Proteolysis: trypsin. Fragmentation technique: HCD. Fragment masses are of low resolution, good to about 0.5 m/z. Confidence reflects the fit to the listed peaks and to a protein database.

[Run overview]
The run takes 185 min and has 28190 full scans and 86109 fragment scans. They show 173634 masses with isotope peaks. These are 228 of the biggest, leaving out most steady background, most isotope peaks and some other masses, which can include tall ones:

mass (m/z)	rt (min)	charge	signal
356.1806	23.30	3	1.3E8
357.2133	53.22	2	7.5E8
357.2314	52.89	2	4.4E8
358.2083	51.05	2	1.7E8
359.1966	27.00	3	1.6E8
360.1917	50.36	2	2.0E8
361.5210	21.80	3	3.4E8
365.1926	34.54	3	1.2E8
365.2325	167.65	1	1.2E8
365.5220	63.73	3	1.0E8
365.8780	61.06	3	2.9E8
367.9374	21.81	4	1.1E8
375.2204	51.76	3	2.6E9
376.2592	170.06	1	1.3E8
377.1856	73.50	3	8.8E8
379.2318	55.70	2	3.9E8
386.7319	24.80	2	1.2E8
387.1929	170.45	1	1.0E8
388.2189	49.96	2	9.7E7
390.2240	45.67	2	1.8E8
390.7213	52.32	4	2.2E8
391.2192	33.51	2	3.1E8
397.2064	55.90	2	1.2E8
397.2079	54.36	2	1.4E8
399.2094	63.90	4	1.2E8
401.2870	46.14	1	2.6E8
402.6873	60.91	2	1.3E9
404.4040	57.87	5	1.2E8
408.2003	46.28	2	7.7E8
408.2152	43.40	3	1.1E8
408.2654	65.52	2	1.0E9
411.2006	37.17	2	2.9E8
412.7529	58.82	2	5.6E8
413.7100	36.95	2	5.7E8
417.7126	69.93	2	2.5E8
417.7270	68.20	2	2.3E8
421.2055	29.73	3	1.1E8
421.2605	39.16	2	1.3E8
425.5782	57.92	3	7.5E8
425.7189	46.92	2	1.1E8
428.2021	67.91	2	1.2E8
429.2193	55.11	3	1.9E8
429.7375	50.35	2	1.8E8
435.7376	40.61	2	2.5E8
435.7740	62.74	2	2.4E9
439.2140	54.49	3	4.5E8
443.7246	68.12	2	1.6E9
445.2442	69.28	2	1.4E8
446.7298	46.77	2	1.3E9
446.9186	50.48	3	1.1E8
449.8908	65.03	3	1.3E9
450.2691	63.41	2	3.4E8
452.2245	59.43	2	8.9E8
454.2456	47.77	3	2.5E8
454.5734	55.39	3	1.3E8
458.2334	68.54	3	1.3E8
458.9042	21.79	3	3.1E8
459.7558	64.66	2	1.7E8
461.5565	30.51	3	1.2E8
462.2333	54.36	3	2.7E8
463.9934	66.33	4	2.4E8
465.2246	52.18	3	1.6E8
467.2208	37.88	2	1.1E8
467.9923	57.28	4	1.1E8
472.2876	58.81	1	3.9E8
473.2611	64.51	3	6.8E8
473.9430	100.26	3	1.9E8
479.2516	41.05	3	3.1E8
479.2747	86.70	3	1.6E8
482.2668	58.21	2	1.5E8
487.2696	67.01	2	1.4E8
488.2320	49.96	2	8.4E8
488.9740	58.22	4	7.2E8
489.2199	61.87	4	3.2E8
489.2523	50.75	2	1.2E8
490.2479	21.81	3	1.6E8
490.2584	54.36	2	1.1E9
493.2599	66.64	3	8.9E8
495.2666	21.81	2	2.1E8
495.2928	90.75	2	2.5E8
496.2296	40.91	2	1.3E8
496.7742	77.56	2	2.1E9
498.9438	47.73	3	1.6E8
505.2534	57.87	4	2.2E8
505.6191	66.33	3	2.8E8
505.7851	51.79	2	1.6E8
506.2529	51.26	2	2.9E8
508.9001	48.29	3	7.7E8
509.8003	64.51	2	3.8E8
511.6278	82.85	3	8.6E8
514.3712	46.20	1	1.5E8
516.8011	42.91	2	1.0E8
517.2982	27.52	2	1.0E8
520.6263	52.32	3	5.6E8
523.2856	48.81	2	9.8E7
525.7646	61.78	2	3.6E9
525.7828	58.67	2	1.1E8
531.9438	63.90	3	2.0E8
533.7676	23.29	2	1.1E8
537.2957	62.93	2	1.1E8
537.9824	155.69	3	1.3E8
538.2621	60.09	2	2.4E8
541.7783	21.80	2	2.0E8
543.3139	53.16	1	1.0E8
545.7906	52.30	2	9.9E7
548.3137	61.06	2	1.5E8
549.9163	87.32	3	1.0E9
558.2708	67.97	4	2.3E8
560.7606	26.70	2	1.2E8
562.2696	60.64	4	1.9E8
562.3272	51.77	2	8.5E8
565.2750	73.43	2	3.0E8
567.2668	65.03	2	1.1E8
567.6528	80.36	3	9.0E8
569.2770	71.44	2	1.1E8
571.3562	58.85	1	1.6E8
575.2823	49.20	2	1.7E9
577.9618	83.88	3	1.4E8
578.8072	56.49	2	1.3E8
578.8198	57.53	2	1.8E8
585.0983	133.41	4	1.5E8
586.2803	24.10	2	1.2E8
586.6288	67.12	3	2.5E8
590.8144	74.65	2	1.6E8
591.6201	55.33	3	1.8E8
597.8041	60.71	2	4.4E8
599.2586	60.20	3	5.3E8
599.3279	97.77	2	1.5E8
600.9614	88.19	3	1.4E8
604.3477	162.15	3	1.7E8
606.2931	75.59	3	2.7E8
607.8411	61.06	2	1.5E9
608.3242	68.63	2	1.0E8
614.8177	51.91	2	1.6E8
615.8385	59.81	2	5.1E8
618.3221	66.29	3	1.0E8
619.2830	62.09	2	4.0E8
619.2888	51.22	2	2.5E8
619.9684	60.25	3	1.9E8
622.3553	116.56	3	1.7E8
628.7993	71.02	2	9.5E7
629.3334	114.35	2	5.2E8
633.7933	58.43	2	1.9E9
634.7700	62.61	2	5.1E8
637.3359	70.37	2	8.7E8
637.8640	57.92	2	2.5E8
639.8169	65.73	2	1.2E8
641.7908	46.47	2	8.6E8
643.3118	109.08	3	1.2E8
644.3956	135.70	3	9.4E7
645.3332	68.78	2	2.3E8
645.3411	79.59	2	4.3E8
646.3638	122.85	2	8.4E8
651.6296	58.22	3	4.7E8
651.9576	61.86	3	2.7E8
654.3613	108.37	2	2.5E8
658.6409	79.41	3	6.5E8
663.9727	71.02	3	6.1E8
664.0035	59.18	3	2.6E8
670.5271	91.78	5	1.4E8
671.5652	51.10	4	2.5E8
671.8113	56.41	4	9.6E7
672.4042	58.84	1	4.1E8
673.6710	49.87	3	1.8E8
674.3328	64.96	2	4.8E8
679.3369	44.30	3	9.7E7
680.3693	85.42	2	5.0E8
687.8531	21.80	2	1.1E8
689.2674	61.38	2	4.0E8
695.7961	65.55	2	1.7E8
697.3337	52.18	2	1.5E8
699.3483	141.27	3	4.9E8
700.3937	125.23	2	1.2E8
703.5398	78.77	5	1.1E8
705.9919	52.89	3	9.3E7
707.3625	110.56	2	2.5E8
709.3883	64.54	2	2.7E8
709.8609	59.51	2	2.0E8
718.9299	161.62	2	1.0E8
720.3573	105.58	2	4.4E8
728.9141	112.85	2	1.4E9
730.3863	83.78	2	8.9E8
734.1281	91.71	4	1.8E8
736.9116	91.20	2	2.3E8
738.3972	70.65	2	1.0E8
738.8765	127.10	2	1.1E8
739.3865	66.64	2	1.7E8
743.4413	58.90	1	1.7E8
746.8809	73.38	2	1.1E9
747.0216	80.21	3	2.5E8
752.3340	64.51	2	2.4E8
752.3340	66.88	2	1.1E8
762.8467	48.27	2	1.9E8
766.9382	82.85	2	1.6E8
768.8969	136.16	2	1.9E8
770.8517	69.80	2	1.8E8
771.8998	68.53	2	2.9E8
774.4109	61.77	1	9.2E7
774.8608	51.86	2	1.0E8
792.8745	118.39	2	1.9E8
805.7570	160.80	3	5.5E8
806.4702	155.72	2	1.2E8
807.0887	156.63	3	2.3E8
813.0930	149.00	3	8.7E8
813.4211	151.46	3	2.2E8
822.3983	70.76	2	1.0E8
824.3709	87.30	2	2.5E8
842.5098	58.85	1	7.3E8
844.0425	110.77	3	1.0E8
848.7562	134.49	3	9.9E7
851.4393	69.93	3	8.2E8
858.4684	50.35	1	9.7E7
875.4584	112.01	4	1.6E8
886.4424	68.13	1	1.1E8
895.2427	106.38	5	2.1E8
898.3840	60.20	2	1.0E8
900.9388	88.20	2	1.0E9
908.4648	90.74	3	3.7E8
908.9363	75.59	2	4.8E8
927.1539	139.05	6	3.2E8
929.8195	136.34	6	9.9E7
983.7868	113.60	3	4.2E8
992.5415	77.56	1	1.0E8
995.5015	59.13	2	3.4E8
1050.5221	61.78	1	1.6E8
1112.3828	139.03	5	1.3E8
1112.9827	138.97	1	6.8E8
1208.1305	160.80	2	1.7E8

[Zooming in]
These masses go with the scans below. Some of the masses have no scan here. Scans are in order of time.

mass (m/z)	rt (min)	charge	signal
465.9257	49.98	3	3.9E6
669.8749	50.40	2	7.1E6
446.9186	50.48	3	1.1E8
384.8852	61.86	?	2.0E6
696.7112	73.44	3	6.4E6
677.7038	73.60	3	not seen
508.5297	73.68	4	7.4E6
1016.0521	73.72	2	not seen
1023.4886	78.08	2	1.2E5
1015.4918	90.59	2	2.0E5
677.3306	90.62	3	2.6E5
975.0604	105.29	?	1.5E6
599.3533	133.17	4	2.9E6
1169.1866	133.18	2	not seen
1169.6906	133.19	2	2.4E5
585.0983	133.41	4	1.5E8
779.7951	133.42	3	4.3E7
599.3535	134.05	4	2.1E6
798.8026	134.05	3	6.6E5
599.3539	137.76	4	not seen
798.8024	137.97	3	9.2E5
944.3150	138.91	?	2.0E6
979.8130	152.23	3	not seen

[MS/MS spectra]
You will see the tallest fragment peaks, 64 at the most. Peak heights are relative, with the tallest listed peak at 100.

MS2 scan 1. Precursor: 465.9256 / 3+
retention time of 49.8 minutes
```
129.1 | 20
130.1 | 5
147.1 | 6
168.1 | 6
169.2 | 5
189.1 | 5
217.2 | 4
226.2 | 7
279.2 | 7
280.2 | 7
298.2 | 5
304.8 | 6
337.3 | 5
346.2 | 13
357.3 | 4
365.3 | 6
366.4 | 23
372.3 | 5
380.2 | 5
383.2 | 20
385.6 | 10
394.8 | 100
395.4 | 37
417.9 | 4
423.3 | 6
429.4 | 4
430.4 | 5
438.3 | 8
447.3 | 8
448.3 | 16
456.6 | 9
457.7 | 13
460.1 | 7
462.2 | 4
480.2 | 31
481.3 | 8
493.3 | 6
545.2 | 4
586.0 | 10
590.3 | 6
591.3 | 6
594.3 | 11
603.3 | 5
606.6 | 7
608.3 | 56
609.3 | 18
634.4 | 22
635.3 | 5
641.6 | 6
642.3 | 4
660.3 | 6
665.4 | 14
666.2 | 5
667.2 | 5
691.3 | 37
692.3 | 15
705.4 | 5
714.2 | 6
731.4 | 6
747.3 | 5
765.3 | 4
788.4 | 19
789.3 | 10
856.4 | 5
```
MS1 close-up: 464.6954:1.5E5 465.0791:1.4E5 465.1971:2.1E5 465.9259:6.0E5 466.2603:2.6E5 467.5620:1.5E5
Annotation: 129.1 y1-H2O+; 147.1 y1+; 226.2 b2+; 304.8 b6++; 346.2 y5++; 380.2 b4+; 394.8 y6++; 447.3 y3+; 493.3 b5+; 586.0 y10++; 590.3 b6-H2O+; 591.3 b6-NH3+; 594.3 y4+; 608.3 b6+; 609.3 b6+ iso1; 634.4 y11++; 691.3 y5+; 692.3 y5+ iso1; 705.4 b7+; 788.4 y6+; 789.3 y6+ iso1
Proposed peptide: KPPGLDPPFK[Carbamidomethyl]DK [medium]; else KPPGLDPPFKD[Carbamidomethyl]K [very low]

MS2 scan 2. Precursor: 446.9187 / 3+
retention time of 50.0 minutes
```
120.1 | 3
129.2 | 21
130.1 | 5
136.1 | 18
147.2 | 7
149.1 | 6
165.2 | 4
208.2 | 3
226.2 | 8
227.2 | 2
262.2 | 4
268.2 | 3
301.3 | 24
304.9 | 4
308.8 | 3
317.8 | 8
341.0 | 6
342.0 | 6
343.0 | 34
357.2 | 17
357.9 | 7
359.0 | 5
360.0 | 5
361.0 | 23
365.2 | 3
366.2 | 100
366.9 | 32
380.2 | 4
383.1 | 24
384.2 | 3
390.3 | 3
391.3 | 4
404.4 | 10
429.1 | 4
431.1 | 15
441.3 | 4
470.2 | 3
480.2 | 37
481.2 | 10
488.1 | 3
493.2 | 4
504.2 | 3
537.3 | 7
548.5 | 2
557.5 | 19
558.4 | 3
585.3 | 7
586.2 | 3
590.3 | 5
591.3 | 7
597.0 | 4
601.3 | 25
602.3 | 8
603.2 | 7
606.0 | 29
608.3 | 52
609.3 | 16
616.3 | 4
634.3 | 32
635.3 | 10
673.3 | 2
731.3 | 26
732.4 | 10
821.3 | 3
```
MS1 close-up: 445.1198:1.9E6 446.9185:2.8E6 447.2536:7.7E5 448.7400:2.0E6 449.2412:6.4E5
Annotation: 120.1 immonium F; 129.2 y1-H2O+; 147.2 y1+; 226.2 b2+; 262.2 y2+; 317.8 y5++; 357.2 y6-H2O++; 366.2 y6++; 380.2 b4+; 390.3 y3+; 404.4 y11+++; 480.2 y8++; 493.2 b5+; 537.3 y4+; 557.5 y10++; 606.0 y11++; 608.3 b6+; 609.3 b6+ iso1; 616.3 y5-H2O+; 634.3 y5+; 635.3 y5+ iso1; 731.3 y6+; 732.4 y6+ iso1
Proposed peptide: KPPGLDPPFKDK [high]

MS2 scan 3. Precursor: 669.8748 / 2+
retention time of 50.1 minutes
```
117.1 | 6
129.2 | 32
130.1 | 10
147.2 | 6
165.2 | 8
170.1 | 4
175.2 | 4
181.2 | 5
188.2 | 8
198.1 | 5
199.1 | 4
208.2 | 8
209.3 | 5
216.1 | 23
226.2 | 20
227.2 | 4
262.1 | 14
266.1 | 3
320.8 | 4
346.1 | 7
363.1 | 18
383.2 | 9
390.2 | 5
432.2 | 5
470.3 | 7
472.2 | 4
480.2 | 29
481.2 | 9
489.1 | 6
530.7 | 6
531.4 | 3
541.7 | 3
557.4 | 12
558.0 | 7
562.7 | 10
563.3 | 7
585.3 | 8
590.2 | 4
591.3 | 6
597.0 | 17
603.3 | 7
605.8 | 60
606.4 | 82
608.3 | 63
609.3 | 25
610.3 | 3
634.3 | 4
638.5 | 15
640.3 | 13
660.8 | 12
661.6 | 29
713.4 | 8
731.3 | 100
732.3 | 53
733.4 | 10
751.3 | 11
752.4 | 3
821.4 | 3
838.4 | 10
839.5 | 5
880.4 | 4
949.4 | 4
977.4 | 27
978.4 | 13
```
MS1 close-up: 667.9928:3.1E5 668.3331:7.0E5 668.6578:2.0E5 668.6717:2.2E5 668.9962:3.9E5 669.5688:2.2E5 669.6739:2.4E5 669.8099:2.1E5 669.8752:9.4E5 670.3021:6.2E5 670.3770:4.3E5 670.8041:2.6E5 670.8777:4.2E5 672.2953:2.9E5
The same neutral mass as scan 2, at another charge and at about the same time. Shared peaks include that scan's y1+, y2+, y3+, y5+, y6+, y8++, y10++ and y11++.
Annotation: 129.2 y1-H2O+; 147.2 y1+; 198.1 a2+; 208.2 b2-H2O+; 226.2 b2+; 262.1 y2+; 363.1 b4-NH3+; 390.2 y3+; 480.2 y8++; 557.4 y10++; 590.2 b6-H2O+; 591.3 b6-NH3+; 597.0 b11++ or y11-H2O++; 605.8 y11++; 608.3 b6+; 609.3 b6+ iso1; 634.3 y5+; 660.8 p-H2O++; 713.4 y6-H2O+; 731.3 y6+; 732.3 y6+ iso1; 949.4 b9+
Proposed peptide: KPPGLDPPFKDK [high]

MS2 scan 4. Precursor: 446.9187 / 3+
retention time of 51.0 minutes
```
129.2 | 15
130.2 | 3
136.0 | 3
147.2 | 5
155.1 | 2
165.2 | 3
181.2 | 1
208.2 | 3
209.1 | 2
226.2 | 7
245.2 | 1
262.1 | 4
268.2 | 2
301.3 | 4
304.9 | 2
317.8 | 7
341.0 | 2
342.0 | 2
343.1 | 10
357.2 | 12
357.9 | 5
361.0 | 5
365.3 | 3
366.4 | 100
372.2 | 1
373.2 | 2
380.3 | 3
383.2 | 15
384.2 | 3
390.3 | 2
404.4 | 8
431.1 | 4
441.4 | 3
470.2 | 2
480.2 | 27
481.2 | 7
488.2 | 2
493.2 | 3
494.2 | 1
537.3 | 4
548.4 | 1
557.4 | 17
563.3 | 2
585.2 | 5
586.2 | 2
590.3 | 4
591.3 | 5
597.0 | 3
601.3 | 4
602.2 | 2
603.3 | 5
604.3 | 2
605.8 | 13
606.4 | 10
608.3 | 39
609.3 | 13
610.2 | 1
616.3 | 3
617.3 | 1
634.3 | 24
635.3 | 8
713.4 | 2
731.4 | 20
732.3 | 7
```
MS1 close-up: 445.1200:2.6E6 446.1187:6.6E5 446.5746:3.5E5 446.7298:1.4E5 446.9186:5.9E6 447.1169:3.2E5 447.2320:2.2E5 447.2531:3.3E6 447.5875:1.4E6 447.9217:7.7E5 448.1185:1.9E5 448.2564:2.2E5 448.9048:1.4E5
The same precursor as scan 2. The peaks in common include that scan's y3+, y4+, y5+, y6+, y6++, y8++, y10++ and y11++.
Annotation: 147.2 y1+; 208.2 b2-H2O+; 226.2 b2+; 262.1 y2+; 357.2 y6-H2O++; 366.4 y6++; 380.3 b4+; 390.3 y3+; 480.2 y8++; 493.2 b5+; 494.2 b5+ iso1; 537.3 y4+; 557.4 y10++; 590.3 b6-H2O+; 605.8 y11++; 608.3 b6+; 609.3 b6+ iso1; 616.3 y5-H2O+; 617.3 y5-H2O+ iso1; 634.3 y5+; 635.3 y5+ iso1; 731.4 y6+; 732.3 y6+ iso1
Proposed peptide: KPPGLDPPFKDK [high]

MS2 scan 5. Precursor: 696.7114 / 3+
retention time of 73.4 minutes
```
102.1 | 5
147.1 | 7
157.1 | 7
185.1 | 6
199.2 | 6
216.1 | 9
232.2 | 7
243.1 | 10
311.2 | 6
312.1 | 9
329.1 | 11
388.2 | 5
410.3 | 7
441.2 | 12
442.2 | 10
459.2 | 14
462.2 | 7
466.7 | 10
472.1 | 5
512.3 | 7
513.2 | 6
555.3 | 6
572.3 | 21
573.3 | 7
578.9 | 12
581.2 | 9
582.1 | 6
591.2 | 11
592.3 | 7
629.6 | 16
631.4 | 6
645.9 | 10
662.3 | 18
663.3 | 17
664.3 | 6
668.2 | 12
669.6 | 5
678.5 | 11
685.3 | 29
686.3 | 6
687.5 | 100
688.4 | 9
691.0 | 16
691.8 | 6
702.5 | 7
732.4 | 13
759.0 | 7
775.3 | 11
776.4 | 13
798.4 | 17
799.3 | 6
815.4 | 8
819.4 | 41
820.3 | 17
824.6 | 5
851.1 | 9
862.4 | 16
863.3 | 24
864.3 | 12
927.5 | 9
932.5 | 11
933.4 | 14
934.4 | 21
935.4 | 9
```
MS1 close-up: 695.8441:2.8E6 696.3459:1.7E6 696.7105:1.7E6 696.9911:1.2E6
Annotation: 147.1 y1+; 185.1 b2-H2O+; 243.1 y2-NH3+; 410.3 y7++; 441.2 b4-H2O+; 459.2 b4+; 466.7 y8++; 512.3 b9-H2O++; 572.3 b5+; 573.3 b5+ iso1; 578.9 b10++; 581.2 y10++; 629.6 y16+++; 631.4 y5+; 645.9 y11++; 685.3 b6+; 686.3 b6+ iso1; 691.0 p-H2O+++; 702.5 y12++; 732.4 y6+; 759.0 y13++; 798.4 b7+; 799.3 b7+ iso1; 815.4 y14++; 819.4 y7+; 820.3 y7+ iso1; 851.1 y15++ or b15++; 927.5 b8+; 932.5 y8+
Proposed peptide: SDK[Carbamidomethyl]AILLENDLSTENKLK [low]; else [Carbamidomethyl]-SDKAILLENDLSTENKLK [very low]

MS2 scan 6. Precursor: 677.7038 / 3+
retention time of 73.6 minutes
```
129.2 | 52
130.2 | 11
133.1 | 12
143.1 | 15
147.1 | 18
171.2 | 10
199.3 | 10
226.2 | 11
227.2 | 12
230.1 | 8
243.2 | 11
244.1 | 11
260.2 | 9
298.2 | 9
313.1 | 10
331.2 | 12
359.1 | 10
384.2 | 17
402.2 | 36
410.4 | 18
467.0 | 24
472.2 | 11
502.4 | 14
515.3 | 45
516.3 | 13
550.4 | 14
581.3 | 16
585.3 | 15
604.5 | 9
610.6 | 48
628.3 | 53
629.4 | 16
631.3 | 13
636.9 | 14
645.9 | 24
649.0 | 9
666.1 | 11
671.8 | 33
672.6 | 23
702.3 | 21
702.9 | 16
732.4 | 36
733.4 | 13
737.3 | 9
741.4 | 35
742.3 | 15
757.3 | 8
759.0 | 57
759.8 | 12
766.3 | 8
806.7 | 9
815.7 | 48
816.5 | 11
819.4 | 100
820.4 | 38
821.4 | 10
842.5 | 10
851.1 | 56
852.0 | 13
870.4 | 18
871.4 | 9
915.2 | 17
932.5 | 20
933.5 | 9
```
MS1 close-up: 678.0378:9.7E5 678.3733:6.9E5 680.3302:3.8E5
Annotation: 147.1 y1+; 243.2 y2-NH3+; 260.2 y2+; 313.1 b3-H2O+; 331.2 b3+; 384.2 b4-H2O+; 402.2 b4+; 410.4 y7++; 502.4 y4+; 515.3 b5+; 516.3 b5+ iso1; 550.4 b10++; 581.3 y10++; 610.6 y16+++; 628.3 b6+; 629.4 b6+ iso1; 631.3 y5+; 645.9 y11++; 671.8 p-H2O+++; 702.3 y12++; 732.4 y6+; 733.4 y6+ iso1; 741.4 b7+; 742.3 b7+ iso1; 759.0 y13++; 815.7 y14++; 819.4 y7+; 820.4 y7+ iso1; 851.1 y15++; 870.4 b8+; 871.4 b8+ iso1; 915.2 y16++; 932.5 y8+; 933.5 y8+ iso1
Proposed peptide: SDKAILLENDLSTENKLK [high]

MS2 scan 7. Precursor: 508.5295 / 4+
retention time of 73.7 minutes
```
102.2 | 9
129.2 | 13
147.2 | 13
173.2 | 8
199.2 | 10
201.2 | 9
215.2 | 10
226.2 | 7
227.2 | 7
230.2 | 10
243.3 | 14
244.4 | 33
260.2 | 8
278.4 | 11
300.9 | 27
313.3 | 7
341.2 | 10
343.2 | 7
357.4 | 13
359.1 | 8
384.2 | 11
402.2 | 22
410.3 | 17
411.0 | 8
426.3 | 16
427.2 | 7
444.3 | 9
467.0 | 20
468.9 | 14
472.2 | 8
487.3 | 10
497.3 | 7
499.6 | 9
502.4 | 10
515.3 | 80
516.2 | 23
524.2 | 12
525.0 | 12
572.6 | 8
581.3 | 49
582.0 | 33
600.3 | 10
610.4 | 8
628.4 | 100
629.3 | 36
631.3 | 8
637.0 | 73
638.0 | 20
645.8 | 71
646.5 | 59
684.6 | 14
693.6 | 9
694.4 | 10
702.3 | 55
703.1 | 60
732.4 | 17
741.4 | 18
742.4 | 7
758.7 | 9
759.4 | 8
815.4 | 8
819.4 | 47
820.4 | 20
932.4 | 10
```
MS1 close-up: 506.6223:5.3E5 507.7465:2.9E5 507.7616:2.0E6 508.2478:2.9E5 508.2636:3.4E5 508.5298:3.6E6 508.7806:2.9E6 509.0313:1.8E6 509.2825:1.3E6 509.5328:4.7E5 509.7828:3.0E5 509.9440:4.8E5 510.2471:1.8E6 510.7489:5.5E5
Same neutral mass as scan 6, at another charge and at about the same time. Shared peaks include scan 6's y6+, y7+, y7++, y8+, y10++, y11++, y12++ and y14++.
Annotation: 147.2 y1+; 260.2 y2+; 313.3 b3-H2O+; 384.2 b4-H2O+; 402.2 b4+; 410.3 y7++; 467.0 y8++; 468.9 y12+++; 487.3 a5+; 497.3 b5-H2O+; 502.4 y4+; 515.3 b5+; 516.2 b5+ iso1; 524.2 y9++; 581.3 y10++; 600.3 a6+; 610.4 b6-H2O+ or y16+++; 628.4 b6+; 629.3 b6+ iso1; 631.3 y5+; 645.8 y11++; 702.3 y12++; 732.4 y6+; 741.4 b7+; 742.4 b7+ iso1; 815.4 y14++; 819.4 y7+; 820.4 y7+ iso1; 932.4 y8+
Proposed peptide: SDKAILLENDLSTENKLK [high]

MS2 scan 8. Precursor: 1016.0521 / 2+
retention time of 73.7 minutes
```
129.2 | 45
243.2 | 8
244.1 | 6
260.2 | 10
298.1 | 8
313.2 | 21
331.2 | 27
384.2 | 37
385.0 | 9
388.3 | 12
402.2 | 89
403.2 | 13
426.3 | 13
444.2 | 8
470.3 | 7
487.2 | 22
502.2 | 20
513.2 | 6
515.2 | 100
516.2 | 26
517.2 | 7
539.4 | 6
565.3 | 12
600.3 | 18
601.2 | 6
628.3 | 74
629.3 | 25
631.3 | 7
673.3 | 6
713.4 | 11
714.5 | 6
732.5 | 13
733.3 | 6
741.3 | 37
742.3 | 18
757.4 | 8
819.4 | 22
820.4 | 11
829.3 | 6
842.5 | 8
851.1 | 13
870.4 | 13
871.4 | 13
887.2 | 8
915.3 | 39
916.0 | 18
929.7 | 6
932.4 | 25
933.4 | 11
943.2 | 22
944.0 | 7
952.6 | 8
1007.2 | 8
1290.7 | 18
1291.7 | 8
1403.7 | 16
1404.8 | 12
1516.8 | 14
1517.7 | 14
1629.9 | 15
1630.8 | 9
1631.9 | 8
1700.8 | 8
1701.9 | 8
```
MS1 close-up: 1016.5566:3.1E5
Same neutral mass as scan 6, in a different charge state and at about the same time. The peaks in common include that scan's y2+, y4+, y5+, y6+, y7+, y8+, y15++ and y16++.
Annotation: 129.2 y1-H2O+; 243.2 y2-NH3+; 260.2 y2+; 313.2 b3-H2O+; 331.2 b3+; 384.2 b4-H2O+; 385.0 b4-H2O+ iso1; 388.3 y3+; 402.2 b4+; 403.2 b4+ iso1; 487.2 a5+; 502.2 y4+; 515.2 b5+; 516.2 b5+ iso1; 600.3 a6+; 628.3 b6+; 629.3 b6+ iso1; 631.3 y5+; 713.4 a7+; 732.5 y6+; 741.3 b7+; 742.3 b7+ iso1; 819.4 y7+; 820.4 y7+ iso1; 842.5 a8+; 851.1 y15++; 870.4 b8+; 915.3 y16++; 932.4 y8+; 933.4 y8+ iso1; 943.2 b17++; 1007.2 p-H2O++; 1290.7 y11+; 1291.7 y11+ iso1; 1403.7 y12+; 1404.8 y12+ iso1; 1516.8 y13+; 1517.7 y13+ iso1; 1629.9 y14+; 1630.8 y14+ iso1; 1700.8 y15+; 1701.9 y15+ iso1
Proposed peptide: SDKAILLENDLSTENKLK [high]

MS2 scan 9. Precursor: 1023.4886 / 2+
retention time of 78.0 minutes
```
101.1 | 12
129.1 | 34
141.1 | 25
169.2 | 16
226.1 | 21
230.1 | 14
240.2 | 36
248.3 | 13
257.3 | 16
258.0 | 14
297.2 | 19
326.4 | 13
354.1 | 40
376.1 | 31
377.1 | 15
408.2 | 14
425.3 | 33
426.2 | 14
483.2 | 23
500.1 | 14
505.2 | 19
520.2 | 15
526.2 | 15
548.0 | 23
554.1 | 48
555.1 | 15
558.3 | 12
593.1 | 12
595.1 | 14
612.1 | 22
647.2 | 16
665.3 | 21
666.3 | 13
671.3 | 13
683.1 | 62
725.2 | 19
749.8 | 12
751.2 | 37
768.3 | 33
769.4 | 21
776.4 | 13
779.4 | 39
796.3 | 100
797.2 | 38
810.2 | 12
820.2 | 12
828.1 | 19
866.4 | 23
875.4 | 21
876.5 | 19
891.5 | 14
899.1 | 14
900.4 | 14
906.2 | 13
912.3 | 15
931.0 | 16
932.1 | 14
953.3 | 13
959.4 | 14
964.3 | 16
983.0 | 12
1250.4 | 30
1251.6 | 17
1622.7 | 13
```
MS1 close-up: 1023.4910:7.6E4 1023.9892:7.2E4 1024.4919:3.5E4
Annotation: 141.1 a2+; 169.2 b2+; 248.3 y2+; 297.2 b3+; 376.1 y3+; 408.2 b4-NH3+; 425.3 b4+; 505.2 y4+; 526.2 a5+; 554.1 b5+; 555.1 b5+ iso1; 665.3 b6-H2O+; 683.1 b6+; 751.2 y6+; 768.3 a7+; 779.4 b7-NH3+; 796.3 b7+; 797.2 b7+ iso1; 866.4 y7+; 875.4 b8-H2O+ or y15++; 953.3 y8+; 1250.4 y11+; 1251.6 y11+ iso1
Proposed peptide: APQQEELPLSSDM[Oxidation]VEKQT [high]

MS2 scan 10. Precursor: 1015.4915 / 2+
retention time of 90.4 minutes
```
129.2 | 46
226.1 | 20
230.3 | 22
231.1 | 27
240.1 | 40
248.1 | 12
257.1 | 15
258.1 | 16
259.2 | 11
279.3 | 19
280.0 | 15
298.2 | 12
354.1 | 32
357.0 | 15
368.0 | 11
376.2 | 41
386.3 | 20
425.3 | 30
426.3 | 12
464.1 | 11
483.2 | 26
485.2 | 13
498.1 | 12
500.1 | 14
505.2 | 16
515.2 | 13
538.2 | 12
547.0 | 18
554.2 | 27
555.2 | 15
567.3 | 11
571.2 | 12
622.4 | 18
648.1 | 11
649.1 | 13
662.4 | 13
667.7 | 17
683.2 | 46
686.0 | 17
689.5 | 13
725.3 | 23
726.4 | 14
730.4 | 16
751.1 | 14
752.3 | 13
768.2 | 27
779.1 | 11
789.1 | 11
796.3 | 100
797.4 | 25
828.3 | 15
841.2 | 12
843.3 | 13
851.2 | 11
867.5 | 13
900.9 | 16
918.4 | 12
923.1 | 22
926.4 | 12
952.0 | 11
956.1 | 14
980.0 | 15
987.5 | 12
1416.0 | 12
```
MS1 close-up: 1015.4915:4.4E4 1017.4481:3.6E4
Relative to scan 9, the neutral mass is about 15.99 Da lighter. The peaks in common include that scan's b4+, b5+, b6+, b7+, y2+, y3+ and y4+.
Annotation: 248.1 y2+; 376.2 y3+; 425.3 b4+; 505.2 y4+; 554.2 b5+; 683.2 b6+; 796.3 b7+; 797.4 b7+ iso1; 867.5 y15++; 980.0 y17++
Proposed peptide: APQQEELPLSSDMVEKQT [high]

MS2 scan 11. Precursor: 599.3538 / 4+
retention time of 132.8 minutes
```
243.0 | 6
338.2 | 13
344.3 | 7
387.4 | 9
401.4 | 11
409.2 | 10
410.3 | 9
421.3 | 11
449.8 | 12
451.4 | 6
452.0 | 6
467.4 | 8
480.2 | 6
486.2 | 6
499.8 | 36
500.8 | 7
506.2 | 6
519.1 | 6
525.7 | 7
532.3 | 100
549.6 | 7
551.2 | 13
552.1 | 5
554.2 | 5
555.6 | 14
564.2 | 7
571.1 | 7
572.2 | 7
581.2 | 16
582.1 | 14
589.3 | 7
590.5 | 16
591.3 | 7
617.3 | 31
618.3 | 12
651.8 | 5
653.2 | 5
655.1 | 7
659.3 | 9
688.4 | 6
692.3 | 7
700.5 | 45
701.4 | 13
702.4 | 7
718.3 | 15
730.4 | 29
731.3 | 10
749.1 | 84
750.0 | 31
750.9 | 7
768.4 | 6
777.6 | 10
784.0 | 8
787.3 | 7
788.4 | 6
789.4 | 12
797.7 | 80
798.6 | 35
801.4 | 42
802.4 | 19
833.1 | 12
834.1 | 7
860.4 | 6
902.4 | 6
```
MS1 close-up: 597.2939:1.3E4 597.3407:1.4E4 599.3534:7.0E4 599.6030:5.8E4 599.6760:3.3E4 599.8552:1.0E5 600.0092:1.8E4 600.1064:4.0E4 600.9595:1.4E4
Annotation: 401.4 b7++; 421.3 b3+; 449.8 b8++; 467.4 y12+++; 499.8 y13+++; 532.3 y14+++; 555.6 y15+++; 564.2 y4+; 581.2 b11-H2O++; 590.5 b11++; 617.3 b5+; 618.3 b5+ iso1; 651.8 y11++; 692.3 y5+; 700.5 y12++; 730.4 b6+; 731.3 b6+ iso1; 749.1 y13++; 797.7 y14++; 801.4 b7+; 802.4 b7+ iso1; 833.1 y15++; 902.4 y7+
Proposed peptide: LH[Carbamidomethyl]IPVIAPPPSLAEPLKELFR [low]; else [Carbamidomethyl]-LHIPVIAPPPSLAEPLKELFR [very low]

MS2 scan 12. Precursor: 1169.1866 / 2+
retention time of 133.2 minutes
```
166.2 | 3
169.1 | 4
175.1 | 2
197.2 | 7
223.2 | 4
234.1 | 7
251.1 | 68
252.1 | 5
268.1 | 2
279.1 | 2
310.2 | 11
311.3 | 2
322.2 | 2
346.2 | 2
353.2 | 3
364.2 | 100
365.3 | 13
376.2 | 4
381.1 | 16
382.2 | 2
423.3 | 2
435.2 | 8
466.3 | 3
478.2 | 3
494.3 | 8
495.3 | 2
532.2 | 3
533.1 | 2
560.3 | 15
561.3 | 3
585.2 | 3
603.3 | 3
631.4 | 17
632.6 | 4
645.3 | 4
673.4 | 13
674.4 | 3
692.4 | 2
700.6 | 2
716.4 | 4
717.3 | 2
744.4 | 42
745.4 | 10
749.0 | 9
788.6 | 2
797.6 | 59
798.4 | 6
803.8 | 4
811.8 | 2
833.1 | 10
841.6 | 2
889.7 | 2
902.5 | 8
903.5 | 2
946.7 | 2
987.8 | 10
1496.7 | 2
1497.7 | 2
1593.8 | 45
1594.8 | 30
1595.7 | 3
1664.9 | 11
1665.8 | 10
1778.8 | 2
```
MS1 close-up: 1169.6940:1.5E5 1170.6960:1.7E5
Annotation: 175.1 y1+; 223.2 a2+; 251.1 b2+; 322.2 y2+; 346.2 b3-H2O+; 364.2 b3+; 365.3 b3+ iso1; 435.2 y3+; 532.2 a5+; 560.3 b5+; 561.3 b5+ iso1; 645.3 a6+; 673.4 b6+; 692.4 y5+; 716.4 a7+; 744.4 b7+; 745.4 b7+ iso1; 749.0 y13++; 797.6 y14++; 833.1 y15++; 841.6 b8+; 902.5 y7+; 903.5 y7+ iso1; 987.8 y18++; 1593.8 y14+; 1594.8 y14+ iso1; 1664.9 y15+; 1665.8 y15+ iso1
Proposed peptide: LHIPVIAPPPSLAEPLKELFR [high]

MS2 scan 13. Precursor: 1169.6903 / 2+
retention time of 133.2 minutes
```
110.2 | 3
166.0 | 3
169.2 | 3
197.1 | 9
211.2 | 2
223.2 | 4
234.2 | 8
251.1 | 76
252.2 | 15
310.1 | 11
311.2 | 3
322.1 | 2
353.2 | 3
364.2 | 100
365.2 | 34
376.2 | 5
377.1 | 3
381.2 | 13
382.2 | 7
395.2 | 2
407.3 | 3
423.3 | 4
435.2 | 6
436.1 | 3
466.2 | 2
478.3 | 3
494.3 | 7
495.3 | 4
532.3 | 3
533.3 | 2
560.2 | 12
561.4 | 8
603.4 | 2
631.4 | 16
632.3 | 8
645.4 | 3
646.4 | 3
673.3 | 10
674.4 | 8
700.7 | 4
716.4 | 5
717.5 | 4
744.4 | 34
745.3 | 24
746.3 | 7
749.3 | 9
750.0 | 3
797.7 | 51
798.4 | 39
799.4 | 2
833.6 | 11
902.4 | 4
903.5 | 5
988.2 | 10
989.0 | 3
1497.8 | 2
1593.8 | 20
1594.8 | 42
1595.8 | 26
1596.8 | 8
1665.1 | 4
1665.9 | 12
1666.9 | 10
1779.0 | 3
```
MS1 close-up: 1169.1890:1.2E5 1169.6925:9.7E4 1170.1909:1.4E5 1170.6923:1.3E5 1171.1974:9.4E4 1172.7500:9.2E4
Annotation: 223.2 a2+; 234.2 b2-NH3+; 251.1 b2+; 322.1 y2+; 364.2 b3+; 365.2 b3+ iso1; 435.2 y3+; 532.3 a5+; 560.2 b5+; 645.4 a6+; 673.3 b6+; 716.4 a7+; 744.4 b7+; 749.3 y13++; 797.7 y14++; 902.4 y7+; 1593.8 y14+
Proposed peptide: LHIPVIAPPPSLAEPLKELFR isolated at M+1 [high]

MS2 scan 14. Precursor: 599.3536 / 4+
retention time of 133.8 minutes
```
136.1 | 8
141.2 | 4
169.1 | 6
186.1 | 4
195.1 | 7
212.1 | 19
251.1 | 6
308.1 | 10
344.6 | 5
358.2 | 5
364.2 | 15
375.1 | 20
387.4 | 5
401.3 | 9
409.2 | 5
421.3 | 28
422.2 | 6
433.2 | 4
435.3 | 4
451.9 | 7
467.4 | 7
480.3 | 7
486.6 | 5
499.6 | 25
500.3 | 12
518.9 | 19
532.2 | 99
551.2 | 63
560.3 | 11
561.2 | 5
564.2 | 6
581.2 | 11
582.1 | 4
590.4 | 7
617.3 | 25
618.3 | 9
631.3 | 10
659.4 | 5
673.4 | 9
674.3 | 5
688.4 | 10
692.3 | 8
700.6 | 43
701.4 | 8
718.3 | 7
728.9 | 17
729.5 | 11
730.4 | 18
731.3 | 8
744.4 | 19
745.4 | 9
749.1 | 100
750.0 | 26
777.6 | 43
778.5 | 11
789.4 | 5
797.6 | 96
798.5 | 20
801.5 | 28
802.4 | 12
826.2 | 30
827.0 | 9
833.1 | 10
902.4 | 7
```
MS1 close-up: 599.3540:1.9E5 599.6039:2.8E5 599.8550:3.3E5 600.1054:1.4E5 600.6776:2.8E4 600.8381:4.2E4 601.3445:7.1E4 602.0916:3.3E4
Annotation: none made
Proposed peptide: none found

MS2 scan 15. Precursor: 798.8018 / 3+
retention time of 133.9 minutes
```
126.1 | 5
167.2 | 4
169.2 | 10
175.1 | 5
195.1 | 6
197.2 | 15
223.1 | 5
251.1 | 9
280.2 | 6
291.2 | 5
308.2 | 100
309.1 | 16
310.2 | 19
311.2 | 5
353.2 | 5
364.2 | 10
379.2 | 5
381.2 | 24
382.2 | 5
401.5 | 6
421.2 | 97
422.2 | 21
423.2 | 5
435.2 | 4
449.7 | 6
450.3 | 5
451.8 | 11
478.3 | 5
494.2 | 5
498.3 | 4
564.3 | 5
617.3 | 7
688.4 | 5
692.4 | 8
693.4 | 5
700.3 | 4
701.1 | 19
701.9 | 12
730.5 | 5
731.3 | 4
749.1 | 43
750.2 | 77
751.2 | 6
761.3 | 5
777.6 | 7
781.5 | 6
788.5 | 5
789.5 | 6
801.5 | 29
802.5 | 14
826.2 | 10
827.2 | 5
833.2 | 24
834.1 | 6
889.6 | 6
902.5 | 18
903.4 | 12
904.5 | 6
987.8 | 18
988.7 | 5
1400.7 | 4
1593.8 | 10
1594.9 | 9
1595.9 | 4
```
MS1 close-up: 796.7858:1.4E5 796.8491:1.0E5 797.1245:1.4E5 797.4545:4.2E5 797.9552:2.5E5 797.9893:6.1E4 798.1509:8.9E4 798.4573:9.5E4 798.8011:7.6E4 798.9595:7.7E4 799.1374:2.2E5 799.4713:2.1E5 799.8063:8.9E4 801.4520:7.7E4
Annotation: 175.1 y1+; 280.2 a2+; 308.2 b2+; 421.2 b3+; 422.2 b3+ iso1; 435.2 y3+; 449.7 b8++; 451.8 y7++; 498.3 b9++; 564.3 y4+; 617.3 b5+; 692.4 y5+; 700.3 y12++; 730.5 b6+; 749.1 y13++; 801.5 b7+; 802.5 b7+ iso1; 833.2 y15++; 889.6 y16++; 902.5 y7+; 903.4 y7+ iso1; 987.8 y18++; 1593.8 y14+; 1594.9 y14+ iso1
Proposed peptide: [Carbamidomethyl]-LHIPVIAPPPSLAEPLKELFR [low]; else LH[Carbamidomethyl]IPVIAPPPSLAEPLKELFR [very low]

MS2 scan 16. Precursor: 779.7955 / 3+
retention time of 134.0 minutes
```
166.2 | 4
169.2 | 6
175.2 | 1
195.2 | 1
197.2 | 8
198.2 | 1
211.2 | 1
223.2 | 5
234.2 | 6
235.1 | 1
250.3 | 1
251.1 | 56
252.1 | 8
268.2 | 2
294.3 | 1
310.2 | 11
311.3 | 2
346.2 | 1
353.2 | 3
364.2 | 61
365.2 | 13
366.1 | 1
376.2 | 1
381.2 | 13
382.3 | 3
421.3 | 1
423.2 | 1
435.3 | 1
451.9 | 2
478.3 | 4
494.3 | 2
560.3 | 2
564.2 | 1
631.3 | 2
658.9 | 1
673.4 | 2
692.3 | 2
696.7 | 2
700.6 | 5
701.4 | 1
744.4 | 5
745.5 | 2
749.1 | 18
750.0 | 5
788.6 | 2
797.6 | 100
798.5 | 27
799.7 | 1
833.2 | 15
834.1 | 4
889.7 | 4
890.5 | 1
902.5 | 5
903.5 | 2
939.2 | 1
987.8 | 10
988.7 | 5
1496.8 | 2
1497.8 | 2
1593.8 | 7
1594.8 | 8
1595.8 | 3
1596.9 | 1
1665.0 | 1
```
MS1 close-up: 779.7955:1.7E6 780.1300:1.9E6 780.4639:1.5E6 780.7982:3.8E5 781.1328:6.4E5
The same neutral mass as scan 12, at another charge. Shared peaks include that scan's b6+, b7+, y7+, y13++, y14+, y14++, y15++ and y18++.
Annotation: 223.2 a2+; 251.1 b2+; 364.2 b3+; 365.2 b3+ iso1; 560.3 b5+; 673.4 b6+; 700.6 y12++; 744.4 b7+; 745.5 b7+ iso1; 749.1 y13++; 797.6 y14++; 833.2 y15++; 889.7 y16++; 902.5 y7+; 903.5 y7+ iso1; 987.8 y18++; 1496.8 y13+; 1497.8 y13+ iso1; 1593.8 y14+; 1594.8 y14+ iso1
Proposed peptide: LHIPVIAPPPSLAEPLKELFR [high]

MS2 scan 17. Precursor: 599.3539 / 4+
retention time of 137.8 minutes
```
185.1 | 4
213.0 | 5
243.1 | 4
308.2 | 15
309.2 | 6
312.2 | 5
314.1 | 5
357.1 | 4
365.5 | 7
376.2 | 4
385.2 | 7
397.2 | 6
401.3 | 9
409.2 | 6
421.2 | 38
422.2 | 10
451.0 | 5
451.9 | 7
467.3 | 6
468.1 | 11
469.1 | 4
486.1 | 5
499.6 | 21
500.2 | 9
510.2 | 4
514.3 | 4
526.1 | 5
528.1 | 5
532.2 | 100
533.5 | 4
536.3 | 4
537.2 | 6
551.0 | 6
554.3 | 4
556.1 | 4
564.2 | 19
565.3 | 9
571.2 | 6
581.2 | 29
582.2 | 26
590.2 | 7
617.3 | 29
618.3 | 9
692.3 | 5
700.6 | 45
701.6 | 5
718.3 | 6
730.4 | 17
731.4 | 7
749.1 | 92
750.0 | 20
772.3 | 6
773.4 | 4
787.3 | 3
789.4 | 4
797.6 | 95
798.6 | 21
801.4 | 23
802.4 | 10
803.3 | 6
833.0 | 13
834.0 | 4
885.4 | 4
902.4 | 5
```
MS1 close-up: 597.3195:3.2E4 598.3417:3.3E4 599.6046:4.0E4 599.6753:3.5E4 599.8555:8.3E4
Annotation: 308.2 b2+; 401.3 b7++; 421.2 b3+; 422.2 b3+ iso1; 499.6 y13+++; 500.2 b4-H2O+; 532.2 y14+++; 564.2 y4+; 565.3 y4+ iso1; 581.2 b11-H2O++; 617.3 b5+; 618.3 b5+ iso1; 692.3 y5+; 700.6 y12++; 730.4 b6+; 731.4 b6+ iso1; 749.1 y13++; 797.6 y14++; 801.4 b7+; 802.4 b7+ iso1; 833.0 y15++; 902.4 y7+
Proposed peptide: [Carbamidomethyl]-LHIPVIAPPPSLAEPLKELFR [low]; else LH[Carbamidomethyl]IPVIAPPPSLAEPLKELFR [very low]

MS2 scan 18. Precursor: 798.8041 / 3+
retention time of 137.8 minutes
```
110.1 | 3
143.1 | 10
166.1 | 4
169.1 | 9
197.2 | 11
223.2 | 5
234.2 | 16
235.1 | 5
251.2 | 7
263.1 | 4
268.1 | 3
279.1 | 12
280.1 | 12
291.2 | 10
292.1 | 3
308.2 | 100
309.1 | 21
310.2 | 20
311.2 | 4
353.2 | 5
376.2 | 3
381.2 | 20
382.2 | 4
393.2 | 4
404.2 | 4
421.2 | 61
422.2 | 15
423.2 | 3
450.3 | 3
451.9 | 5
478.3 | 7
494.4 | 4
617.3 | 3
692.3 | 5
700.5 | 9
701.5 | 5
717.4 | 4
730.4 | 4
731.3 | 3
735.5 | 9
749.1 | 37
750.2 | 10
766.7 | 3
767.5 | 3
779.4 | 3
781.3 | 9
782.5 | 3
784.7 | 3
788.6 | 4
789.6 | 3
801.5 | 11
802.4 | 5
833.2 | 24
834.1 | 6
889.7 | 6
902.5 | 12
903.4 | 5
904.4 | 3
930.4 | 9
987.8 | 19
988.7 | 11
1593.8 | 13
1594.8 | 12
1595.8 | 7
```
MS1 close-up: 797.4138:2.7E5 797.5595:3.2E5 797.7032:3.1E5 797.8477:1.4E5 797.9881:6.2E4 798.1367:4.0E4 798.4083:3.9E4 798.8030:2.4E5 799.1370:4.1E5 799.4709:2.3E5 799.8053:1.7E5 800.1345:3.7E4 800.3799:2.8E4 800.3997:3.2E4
Annotation: 110.1 immonium H; 143.1 a1+; 280.1 a2+; 291.2 b2-NH3+; 308.2 b2+; 393.2 a3+; 421.2 b3+; 422.2 b3+ iso1; 451.9 y7++; 617.3 b5+; 692.3 y5+; 700.5 y12++; 730.4 b6+; 749.1 y13++; 801.5 b7+; 802.4 b7+ iso1; 833.2 y15++; 889.7 y16++; 902.5 y7+; 903.4 y7+ iso1; 987.8 y18++; 1593.8 y14+; 1594.8 y14+ iso1
Proposed peptide: [Carbamidomethyl]-LHIPVIAPPPSLAEPLKELFR [very low]; else LH[Carbamidomethyl]IPVIAPPPSLAEPLKELFR [very low]

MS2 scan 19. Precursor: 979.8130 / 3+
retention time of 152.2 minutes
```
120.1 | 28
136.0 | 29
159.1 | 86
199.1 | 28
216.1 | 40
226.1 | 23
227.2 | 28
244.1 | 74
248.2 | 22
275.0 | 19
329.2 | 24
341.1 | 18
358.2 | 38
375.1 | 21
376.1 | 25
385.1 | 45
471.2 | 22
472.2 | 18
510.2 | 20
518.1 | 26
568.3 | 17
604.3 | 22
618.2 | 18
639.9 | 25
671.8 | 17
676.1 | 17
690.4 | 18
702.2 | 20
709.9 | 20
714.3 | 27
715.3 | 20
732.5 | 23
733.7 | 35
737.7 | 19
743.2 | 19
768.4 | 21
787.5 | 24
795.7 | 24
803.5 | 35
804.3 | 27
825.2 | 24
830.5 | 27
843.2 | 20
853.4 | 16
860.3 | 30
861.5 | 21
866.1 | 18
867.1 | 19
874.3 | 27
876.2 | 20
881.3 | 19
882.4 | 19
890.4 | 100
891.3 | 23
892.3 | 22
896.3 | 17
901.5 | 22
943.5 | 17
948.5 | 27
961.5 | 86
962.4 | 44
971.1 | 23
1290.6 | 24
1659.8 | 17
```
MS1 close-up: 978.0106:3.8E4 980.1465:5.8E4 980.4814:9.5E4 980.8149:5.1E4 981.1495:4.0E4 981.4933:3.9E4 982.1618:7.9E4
Annotation: 120.1 immonium F; 159.1 immonium W; 216.1 a2+; 226.1 b2-H2O+; 244.1 b2+; 248.2 y2+; 341.1 b3-NH3+; 358.2 b3+; 385.1 y3+; 518.1 b4+; 702.2 y13++; 737.7 y14++; 768.4 b13++; 803.5 y7+; 825.2 b14++; 830.5 y15++; 843.2 b7-NH3+; 860.3 b7+; 861.5 b7+ iso1; 866.1 y16++; 890.4 y8+; 891.3 y8+ iso1; 901.5 y17++; 943.5 y9-H2O+; 961.5 y9+; 962.4 y9+ iso1; 1290.6 y23++; 1659.8 y15+
Proposed peptide: NENC[Carbamidomethyl]TLQFEAAWALTNIASGTFLHTK [high]

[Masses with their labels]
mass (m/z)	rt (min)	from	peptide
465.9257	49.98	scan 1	KPPGLDPPFK[Carbamidomethyl]DK (uncertain)
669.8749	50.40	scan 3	KPPGLDPPFKDK
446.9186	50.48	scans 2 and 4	KPPGLDPPFKDK
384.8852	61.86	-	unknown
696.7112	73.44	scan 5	SDK[Carbamidomethyl]AILLENDLSTENKLK (uncertain)
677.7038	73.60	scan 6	SDKAILLENDLSTENKLK
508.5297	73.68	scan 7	SDKAILLENDLSTENKLK
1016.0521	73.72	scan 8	SDKAILLENDLSTENKLK
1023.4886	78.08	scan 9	APQQEELPLSSDM[Oxidation]VEKQT
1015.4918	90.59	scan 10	APQQEELPLSSDMVEKQT
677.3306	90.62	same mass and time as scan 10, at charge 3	APQQEELPLSSDMVEKQT
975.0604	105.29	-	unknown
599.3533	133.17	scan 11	LH[Carbamidomethyl]IPVIAPPPSLAEPLKELFR (only a guess)
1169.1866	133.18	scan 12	LHIPVIAPPPSLAEPLKELFR
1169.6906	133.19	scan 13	LHIPVIAPPPSLAEPLKELFR isolated at M+1
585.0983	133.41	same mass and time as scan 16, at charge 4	LHIPVIAPPPSLAEPLKELFR
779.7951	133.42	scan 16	LHIPVIAPPPSLAEPLKELFR
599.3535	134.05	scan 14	unknown
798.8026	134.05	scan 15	[Carbamidomethyl]-LHIPVIAPPPSLAEPLKELFR (only a guess)
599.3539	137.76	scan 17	[Carbamidomethyl]-LHIPVIAPPPSLAEPLKELFR (only a guess)
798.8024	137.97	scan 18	[Carbamidomethyl]-LHIPVIAPPPSLAEPLKELFR (only a guess)
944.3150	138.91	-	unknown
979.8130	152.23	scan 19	NENC[Carbamidomethyl]TLQFEAAWALTNIASGTFLHTK